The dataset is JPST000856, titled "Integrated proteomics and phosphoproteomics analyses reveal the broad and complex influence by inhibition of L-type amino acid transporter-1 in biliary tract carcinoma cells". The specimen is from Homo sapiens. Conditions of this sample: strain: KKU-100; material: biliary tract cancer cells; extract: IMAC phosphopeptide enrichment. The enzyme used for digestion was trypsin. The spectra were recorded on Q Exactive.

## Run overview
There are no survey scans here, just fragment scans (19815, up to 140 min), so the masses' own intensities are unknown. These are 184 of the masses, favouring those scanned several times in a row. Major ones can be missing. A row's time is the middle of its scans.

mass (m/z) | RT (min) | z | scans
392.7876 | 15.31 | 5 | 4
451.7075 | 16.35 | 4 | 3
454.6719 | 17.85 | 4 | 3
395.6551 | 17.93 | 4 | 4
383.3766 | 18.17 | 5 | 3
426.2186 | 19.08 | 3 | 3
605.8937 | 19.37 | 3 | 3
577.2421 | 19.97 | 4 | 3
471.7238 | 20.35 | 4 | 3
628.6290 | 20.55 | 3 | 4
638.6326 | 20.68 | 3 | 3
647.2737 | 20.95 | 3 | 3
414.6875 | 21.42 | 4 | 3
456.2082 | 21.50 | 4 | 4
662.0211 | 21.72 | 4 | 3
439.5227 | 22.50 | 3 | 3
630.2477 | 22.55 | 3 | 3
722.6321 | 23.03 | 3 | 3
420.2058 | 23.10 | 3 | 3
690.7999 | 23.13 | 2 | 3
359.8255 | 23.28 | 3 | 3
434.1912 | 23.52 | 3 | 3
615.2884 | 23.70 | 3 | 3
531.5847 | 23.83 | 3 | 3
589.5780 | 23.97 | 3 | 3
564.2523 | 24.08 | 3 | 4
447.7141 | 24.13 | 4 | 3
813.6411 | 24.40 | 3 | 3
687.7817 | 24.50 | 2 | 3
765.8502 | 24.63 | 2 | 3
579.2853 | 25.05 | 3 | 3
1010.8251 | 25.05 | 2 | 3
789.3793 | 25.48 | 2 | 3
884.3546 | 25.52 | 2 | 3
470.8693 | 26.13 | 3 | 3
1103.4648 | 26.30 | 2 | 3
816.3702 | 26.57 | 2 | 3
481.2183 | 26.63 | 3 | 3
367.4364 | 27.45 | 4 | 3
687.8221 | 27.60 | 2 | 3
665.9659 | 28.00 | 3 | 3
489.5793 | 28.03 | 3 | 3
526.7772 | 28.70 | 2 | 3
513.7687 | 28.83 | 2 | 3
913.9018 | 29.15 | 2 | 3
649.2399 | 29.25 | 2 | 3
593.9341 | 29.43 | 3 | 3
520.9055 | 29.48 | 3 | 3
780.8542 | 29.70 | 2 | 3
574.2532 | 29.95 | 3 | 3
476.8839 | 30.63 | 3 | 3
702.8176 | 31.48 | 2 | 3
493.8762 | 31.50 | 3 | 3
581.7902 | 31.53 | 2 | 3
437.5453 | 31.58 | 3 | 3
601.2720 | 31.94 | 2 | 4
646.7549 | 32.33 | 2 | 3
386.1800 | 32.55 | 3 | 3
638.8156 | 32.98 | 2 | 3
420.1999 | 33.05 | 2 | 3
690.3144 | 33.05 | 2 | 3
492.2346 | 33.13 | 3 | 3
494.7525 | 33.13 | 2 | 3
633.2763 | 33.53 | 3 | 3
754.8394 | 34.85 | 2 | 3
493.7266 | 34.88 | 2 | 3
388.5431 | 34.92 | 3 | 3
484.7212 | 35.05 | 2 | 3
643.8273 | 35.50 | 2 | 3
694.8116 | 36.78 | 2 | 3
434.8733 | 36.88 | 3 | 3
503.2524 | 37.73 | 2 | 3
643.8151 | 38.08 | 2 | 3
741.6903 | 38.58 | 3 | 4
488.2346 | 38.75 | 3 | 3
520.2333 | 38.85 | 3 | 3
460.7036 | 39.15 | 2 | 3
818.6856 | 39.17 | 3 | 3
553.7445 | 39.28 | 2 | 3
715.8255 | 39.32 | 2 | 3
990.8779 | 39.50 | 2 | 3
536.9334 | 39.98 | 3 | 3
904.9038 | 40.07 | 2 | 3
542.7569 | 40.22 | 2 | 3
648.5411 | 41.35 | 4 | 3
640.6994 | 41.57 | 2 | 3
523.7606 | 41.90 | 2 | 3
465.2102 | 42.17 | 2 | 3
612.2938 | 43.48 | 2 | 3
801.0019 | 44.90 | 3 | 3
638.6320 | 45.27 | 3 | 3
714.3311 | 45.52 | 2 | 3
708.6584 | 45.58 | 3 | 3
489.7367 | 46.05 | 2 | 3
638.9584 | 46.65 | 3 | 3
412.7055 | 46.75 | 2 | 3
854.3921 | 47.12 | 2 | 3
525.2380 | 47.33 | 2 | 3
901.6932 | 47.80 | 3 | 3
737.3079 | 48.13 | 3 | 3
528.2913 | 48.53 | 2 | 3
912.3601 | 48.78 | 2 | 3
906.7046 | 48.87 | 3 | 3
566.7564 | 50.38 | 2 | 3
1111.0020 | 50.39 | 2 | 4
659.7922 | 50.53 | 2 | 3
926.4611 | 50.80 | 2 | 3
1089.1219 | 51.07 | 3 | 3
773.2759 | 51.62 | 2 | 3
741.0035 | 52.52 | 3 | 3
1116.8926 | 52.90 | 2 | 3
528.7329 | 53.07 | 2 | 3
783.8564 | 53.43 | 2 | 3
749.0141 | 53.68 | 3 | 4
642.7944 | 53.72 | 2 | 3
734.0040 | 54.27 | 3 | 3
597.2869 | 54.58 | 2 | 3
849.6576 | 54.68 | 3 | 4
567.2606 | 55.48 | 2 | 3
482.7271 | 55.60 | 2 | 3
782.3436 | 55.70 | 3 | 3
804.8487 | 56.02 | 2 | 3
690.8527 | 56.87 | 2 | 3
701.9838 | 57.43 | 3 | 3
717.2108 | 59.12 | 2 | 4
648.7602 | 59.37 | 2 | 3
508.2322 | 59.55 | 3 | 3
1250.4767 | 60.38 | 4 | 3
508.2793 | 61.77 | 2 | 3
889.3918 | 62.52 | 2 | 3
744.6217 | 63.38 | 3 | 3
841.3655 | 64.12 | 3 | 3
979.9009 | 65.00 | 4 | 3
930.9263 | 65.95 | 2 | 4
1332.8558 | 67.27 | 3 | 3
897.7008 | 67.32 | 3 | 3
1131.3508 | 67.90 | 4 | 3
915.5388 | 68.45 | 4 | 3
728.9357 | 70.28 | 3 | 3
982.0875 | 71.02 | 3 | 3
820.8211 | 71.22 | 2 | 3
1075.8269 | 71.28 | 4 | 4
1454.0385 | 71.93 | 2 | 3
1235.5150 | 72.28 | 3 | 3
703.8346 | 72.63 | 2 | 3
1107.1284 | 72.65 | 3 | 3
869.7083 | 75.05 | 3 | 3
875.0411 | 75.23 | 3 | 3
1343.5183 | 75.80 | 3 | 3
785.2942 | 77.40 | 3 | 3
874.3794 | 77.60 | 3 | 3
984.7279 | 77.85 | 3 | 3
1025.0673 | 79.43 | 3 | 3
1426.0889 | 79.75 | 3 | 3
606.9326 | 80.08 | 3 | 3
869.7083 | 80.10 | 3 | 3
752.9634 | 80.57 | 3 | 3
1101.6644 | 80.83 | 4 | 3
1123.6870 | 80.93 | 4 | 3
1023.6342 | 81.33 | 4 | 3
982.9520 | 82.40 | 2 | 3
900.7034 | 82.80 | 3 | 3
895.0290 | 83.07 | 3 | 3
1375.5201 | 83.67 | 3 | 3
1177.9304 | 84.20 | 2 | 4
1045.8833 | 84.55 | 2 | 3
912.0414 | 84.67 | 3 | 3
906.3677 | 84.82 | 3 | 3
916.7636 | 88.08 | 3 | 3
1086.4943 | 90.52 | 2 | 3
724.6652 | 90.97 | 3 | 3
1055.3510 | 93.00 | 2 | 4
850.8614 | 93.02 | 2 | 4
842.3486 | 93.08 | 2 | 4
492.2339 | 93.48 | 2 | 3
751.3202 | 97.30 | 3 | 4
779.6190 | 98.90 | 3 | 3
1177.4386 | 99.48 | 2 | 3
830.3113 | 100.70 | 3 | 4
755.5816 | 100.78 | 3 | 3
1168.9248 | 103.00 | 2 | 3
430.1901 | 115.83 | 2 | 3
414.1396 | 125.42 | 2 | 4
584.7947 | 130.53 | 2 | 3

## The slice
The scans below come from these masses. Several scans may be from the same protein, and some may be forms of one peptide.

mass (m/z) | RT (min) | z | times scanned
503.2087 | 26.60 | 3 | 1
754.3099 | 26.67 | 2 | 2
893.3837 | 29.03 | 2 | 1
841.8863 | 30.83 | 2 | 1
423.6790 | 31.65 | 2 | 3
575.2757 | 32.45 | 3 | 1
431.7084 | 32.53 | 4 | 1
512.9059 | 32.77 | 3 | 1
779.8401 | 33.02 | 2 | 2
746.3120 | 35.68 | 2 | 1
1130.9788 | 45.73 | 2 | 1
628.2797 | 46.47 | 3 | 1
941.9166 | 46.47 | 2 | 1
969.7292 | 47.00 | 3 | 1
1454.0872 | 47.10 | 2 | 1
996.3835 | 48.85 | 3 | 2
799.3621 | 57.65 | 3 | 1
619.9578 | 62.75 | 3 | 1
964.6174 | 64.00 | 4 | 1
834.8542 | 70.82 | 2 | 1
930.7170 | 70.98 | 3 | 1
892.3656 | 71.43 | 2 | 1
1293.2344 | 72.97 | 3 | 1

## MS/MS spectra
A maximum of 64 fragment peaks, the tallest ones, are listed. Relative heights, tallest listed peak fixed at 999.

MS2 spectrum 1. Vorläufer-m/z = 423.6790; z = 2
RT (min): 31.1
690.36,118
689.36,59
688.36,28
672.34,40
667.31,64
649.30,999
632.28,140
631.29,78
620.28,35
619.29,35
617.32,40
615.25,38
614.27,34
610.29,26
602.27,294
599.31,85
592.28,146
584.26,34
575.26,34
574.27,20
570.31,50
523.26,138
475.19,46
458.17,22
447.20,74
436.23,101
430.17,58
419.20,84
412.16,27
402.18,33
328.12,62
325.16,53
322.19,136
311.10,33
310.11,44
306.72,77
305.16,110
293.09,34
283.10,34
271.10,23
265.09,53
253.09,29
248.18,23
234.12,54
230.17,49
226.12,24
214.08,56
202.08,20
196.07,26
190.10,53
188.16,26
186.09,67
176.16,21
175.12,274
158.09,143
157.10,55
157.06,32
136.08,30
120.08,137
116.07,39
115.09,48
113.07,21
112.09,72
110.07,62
Fragment assignments: no assignments
ID: unknown

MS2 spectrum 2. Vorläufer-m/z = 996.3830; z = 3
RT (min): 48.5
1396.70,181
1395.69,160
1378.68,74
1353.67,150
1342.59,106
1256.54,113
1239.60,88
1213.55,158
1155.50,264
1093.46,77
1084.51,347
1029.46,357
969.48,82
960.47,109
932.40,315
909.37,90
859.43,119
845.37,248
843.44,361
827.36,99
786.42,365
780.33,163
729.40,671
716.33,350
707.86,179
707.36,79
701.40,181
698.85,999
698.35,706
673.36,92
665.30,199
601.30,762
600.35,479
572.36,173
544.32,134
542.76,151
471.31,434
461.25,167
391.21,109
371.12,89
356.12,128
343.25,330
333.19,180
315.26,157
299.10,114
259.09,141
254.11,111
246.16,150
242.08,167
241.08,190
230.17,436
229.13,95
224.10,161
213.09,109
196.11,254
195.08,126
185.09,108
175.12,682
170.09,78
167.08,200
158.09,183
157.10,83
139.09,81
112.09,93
Fragment assignments:
175.12  y1
246.16  y2
333.19  y3
461.25  y4
665.30  y6
780.33  y7
909.37  y8
1093.46  y10
343.25  b1
471.31  b2
600.35  b3
729.40  b4
786.42  b5
843.44  b6
158.09  y1-17
229.13  y2-17
601.30  y6-64
716.33  y7-64
845.37  y8-64
932.40  y9-64
1029.46  y10-64
969.48  b8-98
1084.51  b9-98
1213.55  b10-98
1342.59  b11-98
315.26  a1
572.36  a3
701.40  a4
112.09  immonium R-17
230.17  intact tag
ID: [+229.1629]-LQEEGGGS[+79.9663]DEEETGS[+79.9663]PSEDGM[+15.9949]QSAR 75% / [+229.1629]-LQEEGGGS[+79.9663]DEEET[+79.9663]GSPSEDGM[+15.9949]QSAR 25%
Source protein: Periodic tryptophan protein 1 homolog (PWP1, Q13610)

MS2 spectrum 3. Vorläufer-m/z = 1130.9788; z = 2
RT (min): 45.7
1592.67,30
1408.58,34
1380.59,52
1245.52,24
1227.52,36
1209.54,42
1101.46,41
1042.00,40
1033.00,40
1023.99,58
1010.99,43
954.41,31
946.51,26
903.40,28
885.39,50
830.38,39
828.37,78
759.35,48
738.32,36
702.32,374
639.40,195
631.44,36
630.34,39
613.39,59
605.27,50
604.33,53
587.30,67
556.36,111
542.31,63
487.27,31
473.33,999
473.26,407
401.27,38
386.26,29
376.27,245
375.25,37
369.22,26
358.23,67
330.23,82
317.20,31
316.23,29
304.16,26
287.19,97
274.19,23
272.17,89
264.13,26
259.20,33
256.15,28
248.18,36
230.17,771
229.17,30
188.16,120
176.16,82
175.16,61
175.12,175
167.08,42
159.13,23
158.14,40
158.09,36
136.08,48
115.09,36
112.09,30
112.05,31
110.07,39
Fragment assignments:
376.27  y1
473.33  y2
287.19  b1
358.23  b2
473.26  b3
587.30  b4
702.32  b5
759.35  b6
903.40  b8
556.36  y3-98
828.37  b7-18
885.39  b8-18
1101.46  b10-98
1245.52  b12-98
1408.58  b13-98
259.20  a1
330.23  a2
136.08  immonium Y
230.17  intact tag
ID: [+229.1629]-GADNDGSGS[+79.9663]ESGYTT[+79.9663]PK[+229.1629] 50% / [+229.1629]-GADNDGSGSES[+79.9663]GYTT[+79.9663]PK[+229.1629] 20% / [+229.1629]-GADNDGS[+79.9663]GSESGYTT[+79.9663]PK[+229.1629] 15% / [+229.1629]-GADNDGSGSESGYT[+79.9663]T[+79.9663]PK[+229.1629] 5%
Source protein: FMR1-interacting protein NUFIP2 (NUFIP2, Q7Z417)

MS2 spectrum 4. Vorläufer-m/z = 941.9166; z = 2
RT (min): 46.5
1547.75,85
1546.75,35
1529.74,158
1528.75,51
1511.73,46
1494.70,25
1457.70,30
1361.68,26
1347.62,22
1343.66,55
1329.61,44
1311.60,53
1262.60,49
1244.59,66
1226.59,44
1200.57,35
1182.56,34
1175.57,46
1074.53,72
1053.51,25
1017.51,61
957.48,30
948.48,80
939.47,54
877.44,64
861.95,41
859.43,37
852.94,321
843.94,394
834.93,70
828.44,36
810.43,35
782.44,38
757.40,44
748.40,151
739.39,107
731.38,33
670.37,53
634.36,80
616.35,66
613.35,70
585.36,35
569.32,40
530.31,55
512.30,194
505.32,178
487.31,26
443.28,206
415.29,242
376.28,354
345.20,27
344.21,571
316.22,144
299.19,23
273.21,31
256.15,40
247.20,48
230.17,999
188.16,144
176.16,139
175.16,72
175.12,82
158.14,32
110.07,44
Fragment assignments:
376.28  y1
505.32  y2
634.36  y3
748.40  y4
877.44  y5
948.48  y6
344.21  b1
443.28  b2
487.31  y2-18
616.35  y3-18
731.38  y4-17
859.43  y5-18
1017.51  y7-98
1074.53  y8-98
1175.57  y9-98
512.30  b3-98
613.35  b4-98
670.37  b5-98
316.22  a1
415.29  a2
230.17  intact tag
ID: [+229.1629]-NVS[+79.9663]TGS[+79.9663]AENEEK[+229.1629] 80% / [+229.1629]-NVST[+79.9663]GS[+79.9663]AENEEK[+229.1629] 15%
Source protein: C-Jun-amino-terminal kinase-interacting protein 4 (SPAG9, O60271)

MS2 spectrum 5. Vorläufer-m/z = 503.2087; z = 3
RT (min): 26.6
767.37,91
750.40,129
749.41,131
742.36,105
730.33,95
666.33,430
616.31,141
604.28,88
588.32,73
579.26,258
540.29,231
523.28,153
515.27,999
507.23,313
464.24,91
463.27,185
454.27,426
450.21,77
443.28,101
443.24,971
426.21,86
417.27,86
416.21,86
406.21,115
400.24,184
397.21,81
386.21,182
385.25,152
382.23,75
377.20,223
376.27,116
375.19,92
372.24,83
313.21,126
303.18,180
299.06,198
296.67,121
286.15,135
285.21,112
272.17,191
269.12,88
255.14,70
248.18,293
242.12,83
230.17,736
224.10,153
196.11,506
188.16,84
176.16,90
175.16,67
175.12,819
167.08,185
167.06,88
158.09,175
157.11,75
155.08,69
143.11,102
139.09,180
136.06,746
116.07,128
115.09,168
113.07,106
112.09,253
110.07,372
Fragment assignments:
175.12  y1
303.18  y2
450.21  y3
507.23  y4
604.28  y5
377.20  b1
464.24  b2
579.26  b3
157.11  y1-18
158.09  y1-17
286.15  y2-17
386.21  y3-64
443.24  y4-64
540.29  y5-64
730.33  y7-98
400.24  b2-64
515.27  b3-64
616.31  b4-64
112.09  immonium R-17
230.17  intact tag
ID: [+229.1629]-M[+15.9949]SDTGS[+79.9663]PGM[+15.9949]QR 85% / [+229.1629]-M[+15.9949]SDT[+79.9663]GSPGM[+15.9949]QR 10%
Source protein: Kinesin-like protein KIF1B (KIF1B, O60333)

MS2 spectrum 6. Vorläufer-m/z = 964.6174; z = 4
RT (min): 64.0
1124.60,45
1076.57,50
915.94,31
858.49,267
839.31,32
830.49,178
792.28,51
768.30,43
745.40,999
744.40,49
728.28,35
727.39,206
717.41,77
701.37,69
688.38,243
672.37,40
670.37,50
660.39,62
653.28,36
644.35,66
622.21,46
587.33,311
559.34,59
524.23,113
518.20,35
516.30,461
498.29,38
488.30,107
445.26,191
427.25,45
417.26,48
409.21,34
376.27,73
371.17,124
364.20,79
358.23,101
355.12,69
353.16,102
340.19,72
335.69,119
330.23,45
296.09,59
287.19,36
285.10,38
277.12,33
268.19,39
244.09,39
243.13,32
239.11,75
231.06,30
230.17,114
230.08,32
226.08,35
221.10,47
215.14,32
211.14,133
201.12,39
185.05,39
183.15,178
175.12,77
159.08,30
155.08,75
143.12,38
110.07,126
Fragment assignments:
371.17  y3
518.20  y4
792.28  y6
287.19  b1
358.23  b2
445.26  b3
516.30  b4
587.33  b5
688.38  b6
745.40  b7
858.49  b8
353.16  y3-18
728.28  y6-64
427.25  b3-18
498.29  b4-18
670.37  b6-18
727.39  b7-18
330.23  a2
417.26  a3
488.30  a4
559.34  a5
660.39  a6
717.41  a7
830.49  a8
159.08  int(AS)
183.15  int(IP-28)
211.14  int(IP)
215.14  int(LE-28)
221.10  int(HT-18)
226.08  int(EN-18)
230.08  int(ND)
239.11  int(HT)
243.13  int(LE)
244.09  int(EN)
285.10  int(M[+15.9949]H)
340.19  int(PLE)
622.21  int(PLES[+79.9663]D)
110.07  immonium H
230.17  intact tag
ID: [+229.1629]-GASAATGIPLES[+79.9663]DEDS[+79.9663]NDNDNDIENENC[+57.0215]M[+15.9949]HTN via the M+1 peak 45% / [+229.1629]-GASAATGIPLES[+79.9663]DEDS[+79.9663]N[+0.9840]DNDNDIENENC[+57.0215]M[+15.9949]HTN 10% / [+229.1629]-GASAATGIPLES[+79.9663]DEDS[+79.9663]NDN[+0.9840]DNDIENENC[+57.0215]M[+15.9949]HTN 10% / [+229.1629]-GASAATGIPLES[+79.9663]DEDS[+79.9663]NDNDN[+0.9840]DIENENC[+57.0215]M[+15.9949]HTN 10% / something unlisted 25%
Source protein: Ubiquitin carboxyl-terminal hydrolase 15 (USP15, Q9Y4E8), if the peptide is right

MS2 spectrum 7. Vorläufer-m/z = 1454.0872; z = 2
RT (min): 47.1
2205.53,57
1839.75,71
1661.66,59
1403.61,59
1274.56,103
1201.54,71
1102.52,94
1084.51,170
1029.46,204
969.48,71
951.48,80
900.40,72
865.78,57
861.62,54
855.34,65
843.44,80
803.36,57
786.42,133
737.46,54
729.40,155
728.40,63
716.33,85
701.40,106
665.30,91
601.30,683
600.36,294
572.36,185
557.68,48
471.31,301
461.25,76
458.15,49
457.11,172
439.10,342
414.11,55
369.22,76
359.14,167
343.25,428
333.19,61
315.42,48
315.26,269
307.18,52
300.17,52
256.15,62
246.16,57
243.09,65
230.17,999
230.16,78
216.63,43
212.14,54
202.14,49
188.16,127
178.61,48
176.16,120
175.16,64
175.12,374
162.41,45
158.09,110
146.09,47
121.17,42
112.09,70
Fragment assignments:
175.12  y1
246.16  y2
333.19  y3
461.25  y4
665.30  y6
343.25  b1
471.31  b2
600.36  b3
729.40  b4
786.42  b5
843.44  b6
1102.52  b9
158.09  y1-17
601.30  y6-64
716.33  y7-64
1029.46  y10-64
969.48  b8-18
1084.51  b9-18
315.26  a1
572.36  a3
701.40  a4
112.09  immonium R-17
230.17  intact tag
ID: [+229.1629]-LQEEGGGSDEEETGS[+79.9663]PSEDGM[+15.9949]QSAR 45% / [+229.1629]-LQEEGGGSDEEET[+79.9663]GSPSEDGM[+15.9949]QSAR 25% / [+229.1629]-LQEEGGGSDEEETGSPS[+79.9663]EDGM[+15.9949]QSAR 20% / [+229.1629]-LQEEGGGS[+79.9663]DEEETGSPSEDGM[+15.9949]QSAR 5%
Source protein: Periodic tryptophan protein 1 homolog (PWP1, Q13610)

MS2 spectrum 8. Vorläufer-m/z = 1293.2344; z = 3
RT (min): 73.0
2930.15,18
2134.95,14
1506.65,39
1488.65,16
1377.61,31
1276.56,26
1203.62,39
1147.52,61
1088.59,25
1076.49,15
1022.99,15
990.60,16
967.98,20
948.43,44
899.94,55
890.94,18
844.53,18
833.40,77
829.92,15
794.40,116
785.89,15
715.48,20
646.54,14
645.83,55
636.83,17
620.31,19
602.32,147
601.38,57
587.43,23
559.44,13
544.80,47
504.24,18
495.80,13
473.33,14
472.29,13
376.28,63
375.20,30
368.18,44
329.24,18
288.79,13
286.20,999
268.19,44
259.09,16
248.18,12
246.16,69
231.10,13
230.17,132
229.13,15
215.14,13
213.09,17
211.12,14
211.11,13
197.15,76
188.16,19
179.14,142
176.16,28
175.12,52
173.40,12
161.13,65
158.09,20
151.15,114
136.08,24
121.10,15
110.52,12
Fragment assignments:
175.12  y1
246.16  y2
375.20  y3
504.24  y4
833.40  y7
948.43  y8
1076.49  y9
1147.52  y10
1276.56  y11
1377.61  y12
1506.65  y13
587.43  b1
715.48  b2
844.53  b3
1088.59  b5
544.80  b5^2
1203.62  b6
602.32  b6^2
645.83  b7^2
158.09  y1-17
229.13  y2-17
1488.65  y13-18
636.83  b7-18^2
794.40  b10-98^2
829.92  b11-98^2
559.44  a1
136.08  immonium Y
230.17  intact tag
ID: [+229.1629]-K[+229.1629]QEEDDSLS[+79.9663]DAGTY[+79.9663]TIETEAQDTEVEEAR 25% / [+229.1629]-K[+229.1629]QEEDDS[+79.9663]LSDAGTY[+79.9663]TIETEAQDTEVEEAR 20% / [+229.1629]-K[+229.1629]QEEDDSLS[+79.9663]DAGTYT[+79.9663]IETEAQDTEVEEAR 15% / [+229.1629]-K[+229.1629]QEEDDS[+79.9663]LSDAGTYT[+79.9663]IETEAQDTEVEEAR 15% / something unlisted 25%
Source protein: Centrosomal protein of 170 kDa protein B (CEP170B, Q9Y4F5), if the peptide is right

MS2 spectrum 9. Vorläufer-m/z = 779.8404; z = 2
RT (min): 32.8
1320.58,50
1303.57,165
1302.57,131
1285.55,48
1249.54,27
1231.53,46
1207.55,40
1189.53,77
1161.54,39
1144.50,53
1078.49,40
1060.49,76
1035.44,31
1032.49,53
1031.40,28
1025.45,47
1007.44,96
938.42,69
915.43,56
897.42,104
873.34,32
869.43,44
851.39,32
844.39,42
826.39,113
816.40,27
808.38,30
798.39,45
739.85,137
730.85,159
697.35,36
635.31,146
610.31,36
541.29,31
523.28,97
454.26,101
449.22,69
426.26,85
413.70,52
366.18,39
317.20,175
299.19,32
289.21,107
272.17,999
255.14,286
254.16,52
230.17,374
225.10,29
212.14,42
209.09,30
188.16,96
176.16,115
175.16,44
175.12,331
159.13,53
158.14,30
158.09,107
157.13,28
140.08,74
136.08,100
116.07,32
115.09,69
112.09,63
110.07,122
Fragment assignments:
175.12  y1
272.17  y2
635.31  y5
851.39  y7
938.42  y8
317.20  b1
454.26  b2
158.09  y1-17
254.16  y2-18
255.14  y2-17
1007.44  y9-98
1144.50  y10-98
523.28  b3-98
610.31  b4-98
697.35  b5-98
826.39  b6-98
413.70  b6-98^2
897.42  b7-98
449.22  b7-98^2
1060.49  b8-98
1189.53  b9-98
289.21  a1
426.26  a2
730.85  precursor-98^2
110.07  immonium H
112.09  immonium R-17
136.08  immonium Y
230.17  intact tag
ID: [+229.1629]-SHS[+79.9663]SSEAYEPR 90% / [+229.1629]-SHSS[+79.9663]SEAYEPR 10%
Source protein: Protein AHNAK2 (AHNAK2, Q8IVF2)

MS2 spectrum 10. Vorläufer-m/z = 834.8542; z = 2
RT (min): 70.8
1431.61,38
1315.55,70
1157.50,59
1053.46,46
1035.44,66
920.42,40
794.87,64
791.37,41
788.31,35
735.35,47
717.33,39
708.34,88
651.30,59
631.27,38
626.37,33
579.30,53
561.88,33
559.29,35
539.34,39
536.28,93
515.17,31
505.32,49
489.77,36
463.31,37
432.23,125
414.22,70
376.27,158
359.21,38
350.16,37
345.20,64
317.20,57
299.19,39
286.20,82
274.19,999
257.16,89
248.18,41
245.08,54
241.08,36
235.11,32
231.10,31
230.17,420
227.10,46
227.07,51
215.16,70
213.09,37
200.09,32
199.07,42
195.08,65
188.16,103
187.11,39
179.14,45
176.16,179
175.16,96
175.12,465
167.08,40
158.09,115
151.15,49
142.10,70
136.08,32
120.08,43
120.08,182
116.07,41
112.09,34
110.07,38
Fragment assignments:
175.12  y1
274.19  y2
536.28  y4
651.30  y5
317.20  b1
432.23  b2
579.30  b3
708.34  b4
158.09  y1-17
257.16  y2-17
414.22  b2-18
791.37  b5-98
920.42  b6-98
1035.44  b7-98
227.07  int(ED-18)
245.08  int(ED)
112.09  immonium R-17
120.08  immonium F
230.17  intact tag
ID: [+229.1629]-SDFET[+79.9663]EDFDVR 99%
Source protein: Catenin alpha-1 (CTNNA1, P35221)

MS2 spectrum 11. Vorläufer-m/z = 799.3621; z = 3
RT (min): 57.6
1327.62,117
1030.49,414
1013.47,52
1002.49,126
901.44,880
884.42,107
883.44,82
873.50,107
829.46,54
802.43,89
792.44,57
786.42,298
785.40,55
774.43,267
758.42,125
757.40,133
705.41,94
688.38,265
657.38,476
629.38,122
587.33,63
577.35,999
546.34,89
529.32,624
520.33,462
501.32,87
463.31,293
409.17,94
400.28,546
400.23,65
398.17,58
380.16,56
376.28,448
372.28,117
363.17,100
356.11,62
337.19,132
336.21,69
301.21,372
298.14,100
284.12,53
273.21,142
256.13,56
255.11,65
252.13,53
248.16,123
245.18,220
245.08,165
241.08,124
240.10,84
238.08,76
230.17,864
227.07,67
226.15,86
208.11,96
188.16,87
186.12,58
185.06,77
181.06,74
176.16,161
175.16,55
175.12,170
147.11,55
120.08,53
Fragment assignments:
376.28  y1
463.31  y2
520.33  y3
577.35  y4
705.41  y5
301.21  b1
400.28  b2
529.32  b3
657.38  b4
786.42  b5
901.44  b6
1030.49  b7
688.38  y5-17
774.43  y6-98
873.50  y7-98
883.44  b6-18
884.42  b6-17
1013.47  b7-17
1327.62  b10-98
273.21  a1
372.28  a2
501.32  a3
629.38  a4
758.42  a5
1002.49  a7
227.07  int(ED-18)
245.08  int(ED)
230.17  intact tag
ID: [+229.1629]-AVEQEDELS[+79.9663]DVS[+79.9663]QGGSK[+229.1629] 99%
Source protein: C-Jun-amino-terminal kinase-interacting protein 4 (SPAG9, O60271)

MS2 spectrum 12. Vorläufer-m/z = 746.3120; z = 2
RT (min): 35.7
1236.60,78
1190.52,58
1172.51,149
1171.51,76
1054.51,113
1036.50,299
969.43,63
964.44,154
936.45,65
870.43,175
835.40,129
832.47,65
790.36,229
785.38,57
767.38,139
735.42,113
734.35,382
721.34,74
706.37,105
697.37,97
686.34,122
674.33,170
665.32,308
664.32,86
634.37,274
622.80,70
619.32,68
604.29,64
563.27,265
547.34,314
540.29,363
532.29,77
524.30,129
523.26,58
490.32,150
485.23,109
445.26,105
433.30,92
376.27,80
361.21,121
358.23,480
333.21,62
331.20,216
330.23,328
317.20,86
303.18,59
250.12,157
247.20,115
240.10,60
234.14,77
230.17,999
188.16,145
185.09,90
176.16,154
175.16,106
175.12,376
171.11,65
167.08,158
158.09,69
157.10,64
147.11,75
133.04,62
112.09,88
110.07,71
Compared with scan 5, the neutral mass is about 15.99 Da lighter. Shared peaks include scan 5's y1, y2 and y5. Shifted by that mass: that scan's b1 to 361.21, b3 to 563.27.
Fragment assignments:
175.12  y1
303.18  y2
604.29  y5
361.21  b1
563.27  b3
664.32  b4
721.34  b5
158.09  y1-17
540.29  y5-64
790.36  b6-98
333.21  a1
112.09  immonium R-17
230.17  intact tag
ID: [+229.1629]-MSDTGS[+79.9663]PGM[+15.9949]QR 90%
Source protein: Kinesin-like protein KIF1B (KIF1B, O60333)

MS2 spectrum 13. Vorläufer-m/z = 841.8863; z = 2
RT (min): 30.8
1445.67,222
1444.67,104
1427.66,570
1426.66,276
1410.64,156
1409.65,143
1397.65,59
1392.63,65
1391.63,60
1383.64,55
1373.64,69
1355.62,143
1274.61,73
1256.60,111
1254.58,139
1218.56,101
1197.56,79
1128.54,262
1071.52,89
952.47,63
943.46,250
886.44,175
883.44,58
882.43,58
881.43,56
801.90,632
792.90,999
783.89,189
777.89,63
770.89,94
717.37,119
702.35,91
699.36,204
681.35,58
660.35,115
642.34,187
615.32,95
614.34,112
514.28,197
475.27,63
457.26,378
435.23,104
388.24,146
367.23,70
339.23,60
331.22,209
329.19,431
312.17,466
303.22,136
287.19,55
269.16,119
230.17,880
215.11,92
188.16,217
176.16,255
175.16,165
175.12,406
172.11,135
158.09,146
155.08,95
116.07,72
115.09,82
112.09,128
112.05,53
Fragment assignments:
175.12  y1
329.19  y3
514.28  y5
615.32  y6
702.35  y7
886.44  y9
943.46  y10
1071.52  y11
1128.54  y12
331.22  b1
388.24  b2
158.09  y1-17
215.11  y2-17
312.17  y3-17
1197.56  y13-98
1254.58  y14-98
642.34  b5-98
699.36  b6-98
883.44  b8-98
1256.60  b12-98
303.22  a1
792.90  precursor-98^2
155.08  int(GP)
112.09  immonium R-17
230.17  intact tag
ID: [+229.1629]-TGS[+79.9663]GQGPSSTGQPGR 98%
Source protein: Protein AHNAK2 (AHNAK2, Q8IVF2)

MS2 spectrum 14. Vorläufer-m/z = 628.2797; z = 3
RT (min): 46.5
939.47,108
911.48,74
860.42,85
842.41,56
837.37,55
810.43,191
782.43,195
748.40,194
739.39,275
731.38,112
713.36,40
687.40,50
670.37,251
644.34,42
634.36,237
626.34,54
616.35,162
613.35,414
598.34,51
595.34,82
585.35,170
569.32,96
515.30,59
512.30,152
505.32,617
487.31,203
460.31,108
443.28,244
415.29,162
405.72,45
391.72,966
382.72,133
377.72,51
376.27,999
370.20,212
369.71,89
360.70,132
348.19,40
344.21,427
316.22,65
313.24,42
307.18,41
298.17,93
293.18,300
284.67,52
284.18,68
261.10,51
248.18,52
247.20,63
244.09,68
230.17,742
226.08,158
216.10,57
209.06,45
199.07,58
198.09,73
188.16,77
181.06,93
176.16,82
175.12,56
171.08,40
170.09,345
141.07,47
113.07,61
Fragment assignments:
376.27  y1
505.32  y2
634.36  y3
748.40  y4
344.21  b1
443.28  b2
487.31  y2-18
616.35  y3-18
731.38  y4-17
860.42  y5-17
512.30  b3-98
613.35  b4-98
670.37  b5-98
837.37  b6-98
316.22  a1
415.29  a2
216.10  int(EN-28)
226.08  int(EN-18)
244.09  int(EN)
230.17  intact tag
ID: [+229.1629]-NVS[+79.9663]TGS[+79.9663]AENEEK[+229.1629] 90% / [+229.1629]-NVST[+79.9663]GS[+79.9663]AENEEK[+229.1629] 10%
Source protein: C-Jun-amino-terminal kinase-interacting protein 4 (SPAG9, O60271)

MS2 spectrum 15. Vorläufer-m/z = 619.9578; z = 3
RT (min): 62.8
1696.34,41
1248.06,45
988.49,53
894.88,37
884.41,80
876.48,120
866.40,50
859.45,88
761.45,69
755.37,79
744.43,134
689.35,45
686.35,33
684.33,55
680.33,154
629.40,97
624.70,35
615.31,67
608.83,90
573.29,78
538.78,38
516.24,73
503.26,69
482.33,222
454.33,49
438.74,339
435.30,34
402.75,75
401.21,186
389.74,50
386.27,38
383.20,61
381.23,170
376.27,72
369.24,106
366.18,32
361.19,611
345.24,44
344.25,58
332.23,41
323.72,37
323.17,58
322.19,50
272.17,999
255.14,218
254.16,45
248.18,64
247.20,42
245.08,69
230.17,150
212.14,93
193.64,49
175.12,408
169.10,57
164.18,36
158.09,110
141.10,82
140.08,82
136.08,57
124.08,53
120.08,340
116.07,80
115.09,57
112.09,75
Fragment assignments:
175.12  y1
272.17  y2
401.21  y3
516.24  y4
615.31  y5
386.27  b1
193.64  b1^2
323.72  b3^2
761.45  b4
381.23  b4^2
876.48  b5
438.74  b5^2
503.26  b6^2
538.78  b7^2
158.09  y1-17
254.16  y2-18
255.14  y2-17
383.20  y3-18
684.33  y6-98
755.37  y7-98
884.41  y8-98
482.33  b2-17
629.40  b3-17
744.43  b4-17
859.45  b5-17
988.49  b6-17
573.29  b8-98^2
680.33  b10-98^2
245.08  int(DE)
112.09  immonium R-17
120.08  immonium F
230.17  intact tag
ID: [+229.1629]-RLFDDEAS[+79.9663]VDEPR 99%
Source protein: InaD-like protein (PATJ, Q8NI35)

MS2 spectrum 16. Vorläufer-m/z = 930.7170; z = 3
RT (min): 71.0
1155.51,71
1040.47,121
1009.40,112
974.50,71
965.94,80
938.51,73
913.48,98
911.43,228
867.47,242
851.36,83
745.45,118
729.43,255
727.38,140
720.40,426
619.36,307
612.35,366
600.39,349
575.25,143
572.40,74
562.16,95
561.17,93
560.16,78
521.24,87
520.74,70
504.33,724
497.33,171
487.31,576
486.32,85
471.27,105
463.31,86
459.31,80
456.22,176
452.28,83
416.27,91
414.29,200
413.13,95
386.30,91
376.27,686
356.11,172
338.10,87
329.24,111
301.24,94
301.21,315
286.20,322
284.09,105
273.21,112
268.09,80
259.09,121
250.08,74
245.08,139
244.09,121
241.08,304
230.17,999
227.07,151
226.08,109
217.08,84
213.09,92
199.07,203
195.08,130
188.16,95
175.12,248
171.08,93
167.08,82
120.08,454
Fragment assignments:
376.27  y1
504.33  y2
619.36  y3
720.40  y4
867.47  y5
938.51  y6
301.21  b1
414.29  b2
486.32  y2-18
487.31  y2-17
497.33  b3-98
612.35  b4-98
727.38  b5-98
1009.40  b7-98
273.21  a1
386.30  a2
199.07  int(TD-18)
217.08  int(TD)
226.08  int(EN-18)
227.07  int(DE-18)
241.08  int(EE-18)
244.09  int(EN)
245.08  int(DE)
259.09  int(EE)
120.08  immonium F
230.17  intact tag
ID: [+229.1629]-ALT[+79.9663]DDS[+79.9663]DENEEEDAFTDQK[+229.1629] 99%
Source protein: InaD-like protein (PATJ, Q8NI35)

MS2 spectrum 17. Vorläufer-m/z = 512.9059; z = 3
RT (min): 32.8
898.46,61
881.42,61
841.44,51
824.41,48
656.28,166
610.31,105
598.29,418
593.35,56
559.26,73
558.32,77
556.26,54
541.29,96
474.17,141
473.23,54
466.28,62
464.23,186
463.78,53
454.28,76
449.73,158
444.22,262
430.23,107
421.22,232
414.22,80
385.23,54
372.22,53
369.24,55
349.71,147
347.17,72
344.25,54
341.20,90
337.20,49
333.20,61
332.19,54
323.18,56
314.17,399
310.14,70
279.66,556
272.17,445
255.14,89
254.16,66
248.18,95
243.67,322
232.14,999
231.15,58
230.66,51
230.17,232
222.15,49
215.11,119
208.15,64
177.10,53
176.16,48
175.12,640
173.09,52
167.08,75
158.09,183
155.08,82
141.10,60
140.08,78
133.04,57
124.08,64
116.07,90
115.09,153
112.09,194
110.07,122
Fragment assignments:
175.12  y1
232.14  y2
347.17  y3
444.22  y4
598.29  y6
222.15  b2^2
558.32  b3
279.66  b3^2
158.09  y1-17
215.11  y2-17
881.42  y9-98
541.29  b3-17
314.17  b4-98^2
841.44  b6-98
421.22  b6-98^2
898.46  b7-98
449.73  b7-98^2
155.08  int(GP)
310.14  int(PPD)
112.09  immonium R-17
230.17  intact tag
ID: [+229.1629]-RGDS[+79.9663]VDGPPDGR 99%
Source protein: Voltage-dependent calcium channel beta subunit-associated regulatory protein (CBARP, Q8N350)

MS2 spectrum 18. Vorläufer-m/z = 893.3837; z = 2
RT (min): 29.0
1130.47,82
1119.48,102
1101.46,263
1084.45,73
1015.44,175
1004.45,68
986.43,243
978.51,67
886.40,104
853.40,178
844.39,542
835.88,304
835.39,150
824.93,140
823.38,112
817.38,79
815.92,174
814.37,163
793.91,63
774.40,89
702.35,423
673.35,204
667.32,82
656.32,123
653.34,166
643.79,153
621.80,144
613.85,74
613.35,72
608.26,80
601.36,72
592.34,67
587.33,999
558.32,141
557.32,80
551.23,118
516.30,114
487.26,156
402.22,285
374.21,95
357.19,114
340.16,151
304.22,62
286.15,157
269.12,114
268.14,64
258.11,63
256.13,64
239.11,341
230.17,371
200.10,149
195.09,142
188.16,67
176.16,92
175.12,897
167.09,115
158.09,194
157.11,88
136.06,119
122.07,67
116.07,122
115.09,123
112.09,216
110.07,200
Fragment assignments:
175.12  y1
374.21  y3
587.33  y6
702.35  y7
817.38  y8
402.22  b2
558.32  b3
673.35  b4
157.11  y1-18
158.09  y1-17
286.15  y2-17
357.19  y3-17
886.40  y9-98
1015.44  y10-98
1130.47  y11-98
643.79  y12-98^2
656.32  b4-17
986.43  b7-98
1101.46  b8-98
551.23  b8-98^2
608.26  b10-98^2
844.39  precursor-98^2
200.10  int(AQ)
112.09  immonium R-17
230.17  intact tag
ID: [+229.1629]-GDRDES[+79.9663]DDGGVAQR 99%
Source protein: Centrosomal protein of 170 kDa protein B (CEP170B, Q9Y4F5)

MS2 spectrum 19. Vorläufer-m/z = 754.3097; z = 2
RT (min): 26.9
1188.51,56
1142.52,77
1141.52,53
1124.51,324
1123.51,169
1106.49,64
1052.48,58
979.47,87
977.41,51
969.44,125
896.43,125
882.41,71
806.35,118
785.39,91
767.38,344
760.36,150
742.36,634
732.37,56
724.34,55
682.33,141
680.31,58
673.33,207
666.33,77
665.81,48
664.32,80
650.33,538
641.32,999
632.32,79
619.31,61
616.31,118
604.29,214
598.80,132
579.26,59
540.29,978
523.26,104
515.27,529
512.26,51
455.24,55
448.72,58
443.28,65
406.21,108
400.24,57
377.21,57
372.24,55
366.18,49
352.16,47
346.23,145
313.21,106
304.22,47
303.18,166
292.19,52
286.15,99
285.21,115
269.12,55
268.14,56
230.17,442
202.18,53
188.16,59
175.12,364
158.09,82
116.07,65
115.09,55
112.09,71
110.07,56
The same neutral mass as scan 5, at another charge and at about the same time. Shared peaks include that scan's b1, b3, y1, y2 and y5.
Fragment assignments:
175.12  y1
303.18  y2
604.29  y5
377.21  b1
579.26  b3
680.31  b4
158.09  y1-17
286.15  y2-17
540.29  y5-64
400.24  b2-64
515.27  b3-64
616.31  b4-64
806.35  b6-98
112.09  immonium R-17
230.17  intact tag
ID: [+229.1629]-M[+15.9949]SDTGS[+79.9663]PGM[+15.9949]QR 85% / something unlisted 15%
Source protein: Kinesin-like protein KIF1B (KIF1B, O60333)

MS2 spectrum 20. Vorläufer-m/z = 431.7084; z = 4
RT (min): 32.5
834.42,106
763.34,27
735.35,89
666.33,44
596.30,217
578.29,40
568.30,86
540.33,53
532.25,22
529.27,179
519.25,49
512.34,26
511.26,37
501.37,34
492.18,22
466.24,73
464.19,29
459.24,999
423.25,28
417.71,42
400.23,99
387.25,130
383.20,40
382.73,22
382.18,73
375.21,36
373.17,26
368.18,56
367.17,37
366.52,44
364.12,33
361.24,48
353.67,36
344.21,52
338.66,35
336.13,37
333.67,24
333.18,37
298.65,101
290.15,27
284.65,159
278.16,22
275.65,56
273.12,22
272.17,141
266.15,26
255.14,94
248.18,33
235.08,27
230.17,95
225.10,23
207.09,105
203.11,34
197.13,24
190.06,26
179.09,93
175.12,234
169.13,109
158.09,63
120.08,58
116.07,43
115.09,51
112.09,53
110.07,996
Fragment assignments:
175.12  y1
272.17  y2
400.23  y3
529.27  y4
666.33  y5
333.67  y5^2
344.21  b2
459.24  b3
596.30  b4
298.65  b4^2
158.09  y1-17
255.14  y2-17
383.20  y3-17
511.26  y4-18
735.35  y6-98
368.18  y6-98^2
834.42  y7-98
417.71  y7-98^2
466.24  y8-98^2
578.29  b4-18
568.30  a4
169.13  int(VP-28)
197.13  int(VP)
364.12  int(PVS[+79.9663])
110.07  immonium H
112.09  immonium R-17
230.17  intact tag
ID: [+229.1629]-GGDHVPVS[+79.9663]HEQPR 99%
Source protein: Solute carrier family 38 member 10 (SLC38A10, Q9HBR0)

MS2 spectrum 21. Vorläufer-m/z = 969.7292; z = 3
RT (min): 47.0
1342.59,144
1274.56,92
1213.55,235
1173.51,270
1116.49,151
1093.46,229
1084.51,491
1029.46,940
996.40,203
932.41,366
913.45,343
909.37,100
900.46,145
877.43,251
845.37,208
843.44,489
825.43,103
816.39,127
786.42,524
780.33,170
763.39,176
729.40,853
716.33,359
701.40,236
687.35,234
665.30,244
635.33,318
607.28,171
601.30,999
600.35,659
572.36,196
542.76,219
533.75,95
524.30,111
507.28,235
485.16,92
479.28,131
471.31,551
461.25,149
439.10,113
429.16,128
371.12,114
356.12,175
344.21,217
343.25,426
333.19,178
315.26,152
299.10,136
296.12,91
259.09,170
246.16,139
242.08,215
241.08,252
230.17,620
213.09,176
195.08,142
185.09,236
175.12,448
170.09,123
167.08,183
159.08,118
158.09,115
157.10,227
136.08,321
Fragment assignments:
175.12  y1
246.16  y2
333.19  y3
461.25  y4
665.30  y6
780.33  y7
909.37  y8
996.40  y9
1093.46  y10
343.25  b1
471.31  b2
600.35  b3
729.40  b4
786.42  b5
843.44  b6
900.46  b7
158.09  y1-17
601.30  y6-64
716.33  y7-64
845.37  y8-64
932.41  y9-64
1029.46  y10-64
1116.49  y11-64
1173.51  y12-64
1274.56  y13-64
825.43  b6-18
1084.51  b9-98
1213.55  b10-98
1342.59  b11-98
315.26  a1
572.36  a3
701.40  a4
157.10  int(SP-28)
159.08  int(TG)
167.08  int(SP-18)
185.09  int(SP)
241.08  int(EE-18)
259.09  int(EE)
429.16  int(PSED)
230.17  intact tag
ID: [+229.1629]-LQEEGGGS[+79.9663]DEEETGSPSEDGM[+15.9949]QSAR 99%
Source protein: Periodic tryptophan protein 1 homolog (PWP1, Q13610)

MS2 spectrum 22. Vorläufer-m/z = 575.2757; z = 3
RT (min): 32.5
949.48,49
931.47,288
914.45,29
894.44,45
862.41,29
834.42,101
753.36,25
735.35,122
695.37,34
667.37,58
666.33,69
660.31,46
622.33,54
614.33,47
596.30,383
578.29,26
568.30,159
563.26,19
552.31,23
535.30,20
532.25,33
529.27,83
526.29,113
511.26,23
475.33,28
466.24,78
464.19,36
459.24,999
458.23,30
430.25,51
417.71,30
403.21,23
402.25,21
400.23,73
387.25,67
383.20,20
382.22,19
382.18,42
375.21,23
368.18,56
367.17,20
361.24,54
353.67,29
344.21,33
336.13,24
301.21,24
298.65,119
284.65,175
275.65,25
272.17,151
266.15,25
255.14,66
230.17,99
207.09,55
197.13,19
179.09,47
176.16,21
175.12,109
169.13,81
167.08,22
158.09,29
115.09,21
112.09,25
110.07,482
Same neutral mass as scan 20, in a different charge state and at about the same time. Recurring here: that scan's b3, b4, b4^2, y1, y2, y3, y4 and y5.
Fragment assignments:
175.12  y1
272.17  y2
400.23  y3
529.27  y4
666.33  y5
344.21  b2
459.24  b3
596.30  b4
298.65  b4^2
695.37  b5
158.09  y1-17
255.14  y2-17
382.22  y3-18
383.20  y3-17
511.26  y4-18
735.35  y6-98
368.18  y6-98^2
834.42  y7-98
417.71  y7-98^2
931.47  y8-98
466.24  y8-98^2
578.29  b4-18
568.30  a4
667.37  a5
862.41  precursor^2
169.13  int(VP-28)
197.13  int(VP)
110.07  immonium H
112.09  immonium R-17
230.17  intact tag
ID: [+229.1629]-GGDHVPVS[+79.9663]HEQPR 99%
Source protein: Solute carrier family 38 member 10 (SLC38A10, Q9HBR0)

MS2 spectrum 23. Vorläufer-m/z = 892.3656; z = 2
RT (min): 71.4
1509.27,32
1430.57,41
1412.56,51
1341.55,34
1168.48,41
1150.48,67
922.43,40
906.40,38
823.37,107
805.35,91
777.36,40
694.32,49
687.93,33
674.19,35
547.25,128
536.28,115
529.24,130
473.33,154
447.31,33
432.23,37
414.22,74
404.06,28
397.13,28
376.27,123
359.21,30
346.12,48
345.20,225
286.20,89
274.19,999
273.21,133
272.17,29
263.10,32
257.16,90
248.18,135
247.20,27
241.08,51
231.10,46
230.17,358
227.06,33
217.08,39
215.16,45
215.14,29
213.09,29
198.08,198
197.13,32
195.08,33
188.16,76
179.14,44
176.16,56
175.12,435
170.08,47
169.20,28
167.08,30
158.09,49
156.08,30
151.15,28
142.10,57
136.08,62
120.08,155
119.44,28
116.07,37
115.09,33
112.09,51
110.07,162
Against scan 10, the neutral mass is about 115.02 Da heavier. The peaks in common include scan 10's y1, y2 and y4. Moved by the same mass: that scan's b1 to 432.23 (b2 here), b2 to 547.25 (b3 here), b3 to 694.32 (b4 here), b4 to 823.37 (b5 here).
Fragment assignments:
175.12  y1
274.19  y2
536.28  y4
345.20  b1
432.23  b2
547.25  b3
694.32  b4
823.37  b5
158.09  y1-17
257.16  y2-17
1341.55  y11-98
414.22  b2-18
529.24  b3-18
805.35  b5-18
906.40  b6-98
1150.48  b8-98
1412.56  b10-98
263.10  int(DF)
112.09  immonium R-17
120.08  immonium F
230.17  intact tag
ID: [+229.1629]-DSDFET[+79.9663]EDFDVR 99%
Source protein: Catenin alpha-1 (CTNNA1, P35221)

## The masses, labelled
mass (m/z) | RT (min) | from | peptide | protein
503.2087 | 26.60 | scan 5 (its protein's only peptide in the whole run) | [+229.1629]-M[+15.9949]SDTGS[+79.9663]PGM[+15.9949]QR (site uncertain) | KIF1B (rests on one peptide)
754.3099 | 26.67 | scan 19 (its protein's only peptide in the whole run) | [+229.1629]-M[+15.9949]SDTGS[+79.9663]PGM[+15.9949]QR | KIF1B (rests on one peptide)
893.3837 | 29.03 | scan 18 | [+229.1629]-GDRDES[+79.9663]DDGGVAQR | CEP170B
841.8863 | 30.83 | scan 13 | [+229.1629]-TGS[+79.9663]GQGPSSTGQPGR | AHNAK2
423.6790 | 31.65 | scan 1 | no label | -
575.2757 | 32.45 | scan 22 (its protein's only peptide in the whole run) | [+229.1629]-GGDHVPVS[+79.9663]HEQPR | SLC38A10 (rests on one peptide)
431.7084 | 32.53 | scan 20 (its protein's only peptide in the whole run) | [+229.1629]-GGDHVPVS[+79.9663]HEQPR | SLC38A10 (rests on one peptide)
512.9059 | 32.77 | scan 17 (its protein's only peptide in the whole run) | [+229.1629]-RGDS[+79.9663]VDGPPDGR | CBARP (rests on one peptide)
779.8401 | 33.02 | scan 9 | [+229.1629]-SHS[+79.9663]SSEAYEPR (site uncertain) | AHNAK2
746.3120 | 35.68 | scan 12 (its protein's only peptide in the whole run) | [+229.1629]-MSDTGS[+79.9663]PGM[+15.9949]QR | KIF1B (rests on one peptide)
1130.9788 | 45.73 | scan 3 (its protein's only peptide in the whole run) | [+229.1629]-GADNDGSGS[+79.9663]ESGYTT[+79.9663]PK[+229.1629] (site uncertain) | NUFIP2 (rests on one peptide)
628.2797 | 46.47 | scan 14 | [+229.1629]-NVS[+79.9663]TGS[+79.9663]AENEEK[+229.1629] (site uncertain) | SPAG9
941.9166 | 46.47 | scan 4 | [+229.1629]-NVS[+79.9663]TGS[+79.9663]AENEEK[+229.1629] (site uncertain) | SPAG9
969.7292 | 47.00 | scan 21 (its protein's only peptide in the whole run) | [+229.1629]-LQEEGGGS[+79.9663]DEEETGSPSEDGM[+15.9949]QSAR | PWP1 (rests on one peptide)
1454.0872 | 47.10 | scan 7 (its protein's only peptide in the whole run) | [+229.1629]-LQEEGGGSDEEETGS[+79.9663]PSEDGM[+15.9949]QSAR (site uncertain) | PWP1 (rests on one peptide)
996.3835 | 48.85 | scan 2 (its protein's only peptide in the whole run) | [+229.1629]-LQEEGGGS[+79.9663]DEEETGS[+79.9663]PSEDGM[+15.9949]QSAR (site uncertain) | PWP1 (rests on one peptide)
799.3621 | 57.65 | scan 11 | [+229.1629]-AVEQEDELS[+79.9663]DVS[+79.9663]QGGSK[+229.1629] | SPAG9
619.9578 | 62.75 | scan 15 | [+229.1629]-RLFDDEAS[+79.9663]VDEPR | PATJ
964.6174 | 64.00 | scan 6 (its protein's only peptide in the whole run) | [+229.1629]-GASAATGIPLES[+79.9663]DEDS[+79.9663]NDNDNDIENENC[+57.0215]M[+15.9949]HTN via the M+1 peak (only a guess) | USP15, if the peptide is right (rests on one peptide)
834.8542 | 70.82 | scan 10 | [+229.1629]-SDFET[+79.9663]EDFDVR | CTNNA1
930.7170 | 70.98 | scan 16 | [+229.1629]-ALT[+79.9663]DDS[+79.9663]DENEEEDAFTDQK[+229.1629] | PATJ
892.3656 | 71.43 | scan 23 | [+229.1629]-DSDFET[+79.9663]EDFDVR | CTNNA1
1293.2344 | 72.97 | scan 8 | [+229.1629]-K[+229.1629]QEEDDSLS[+79.9663]DAGTY[+79.9663]TIETEAQDTEVEEAR (only a guess) | CEP170B, if the peptide is right

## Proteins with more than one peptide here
- Scans 4, 11 and 14: 2 peptides of C-Jun-amino-terminal kinase-interacting protein 4 (SPAG9, O60271). These scans cover residues 257-273 and 327-338 of its 1321 residues.
- Scans 9 and 13: 2 peptides of Protein AHNAK2 (AHNAK2, Q8IVF2). These scans cover residues 278-288 and 330-344 of its 5795 residues.
- Scans 10 and 23: 2 peptides of Catenin alpha-1 (CTNNA1, P35221). These scans cover residues 640-651 of its 906 residues.
- Scans 15 and 16: 2 peptides of InaD-like protein (PATJ, Q8NI35). These scans cover residues 638-650 and 1207-1225 of its 1801 residues.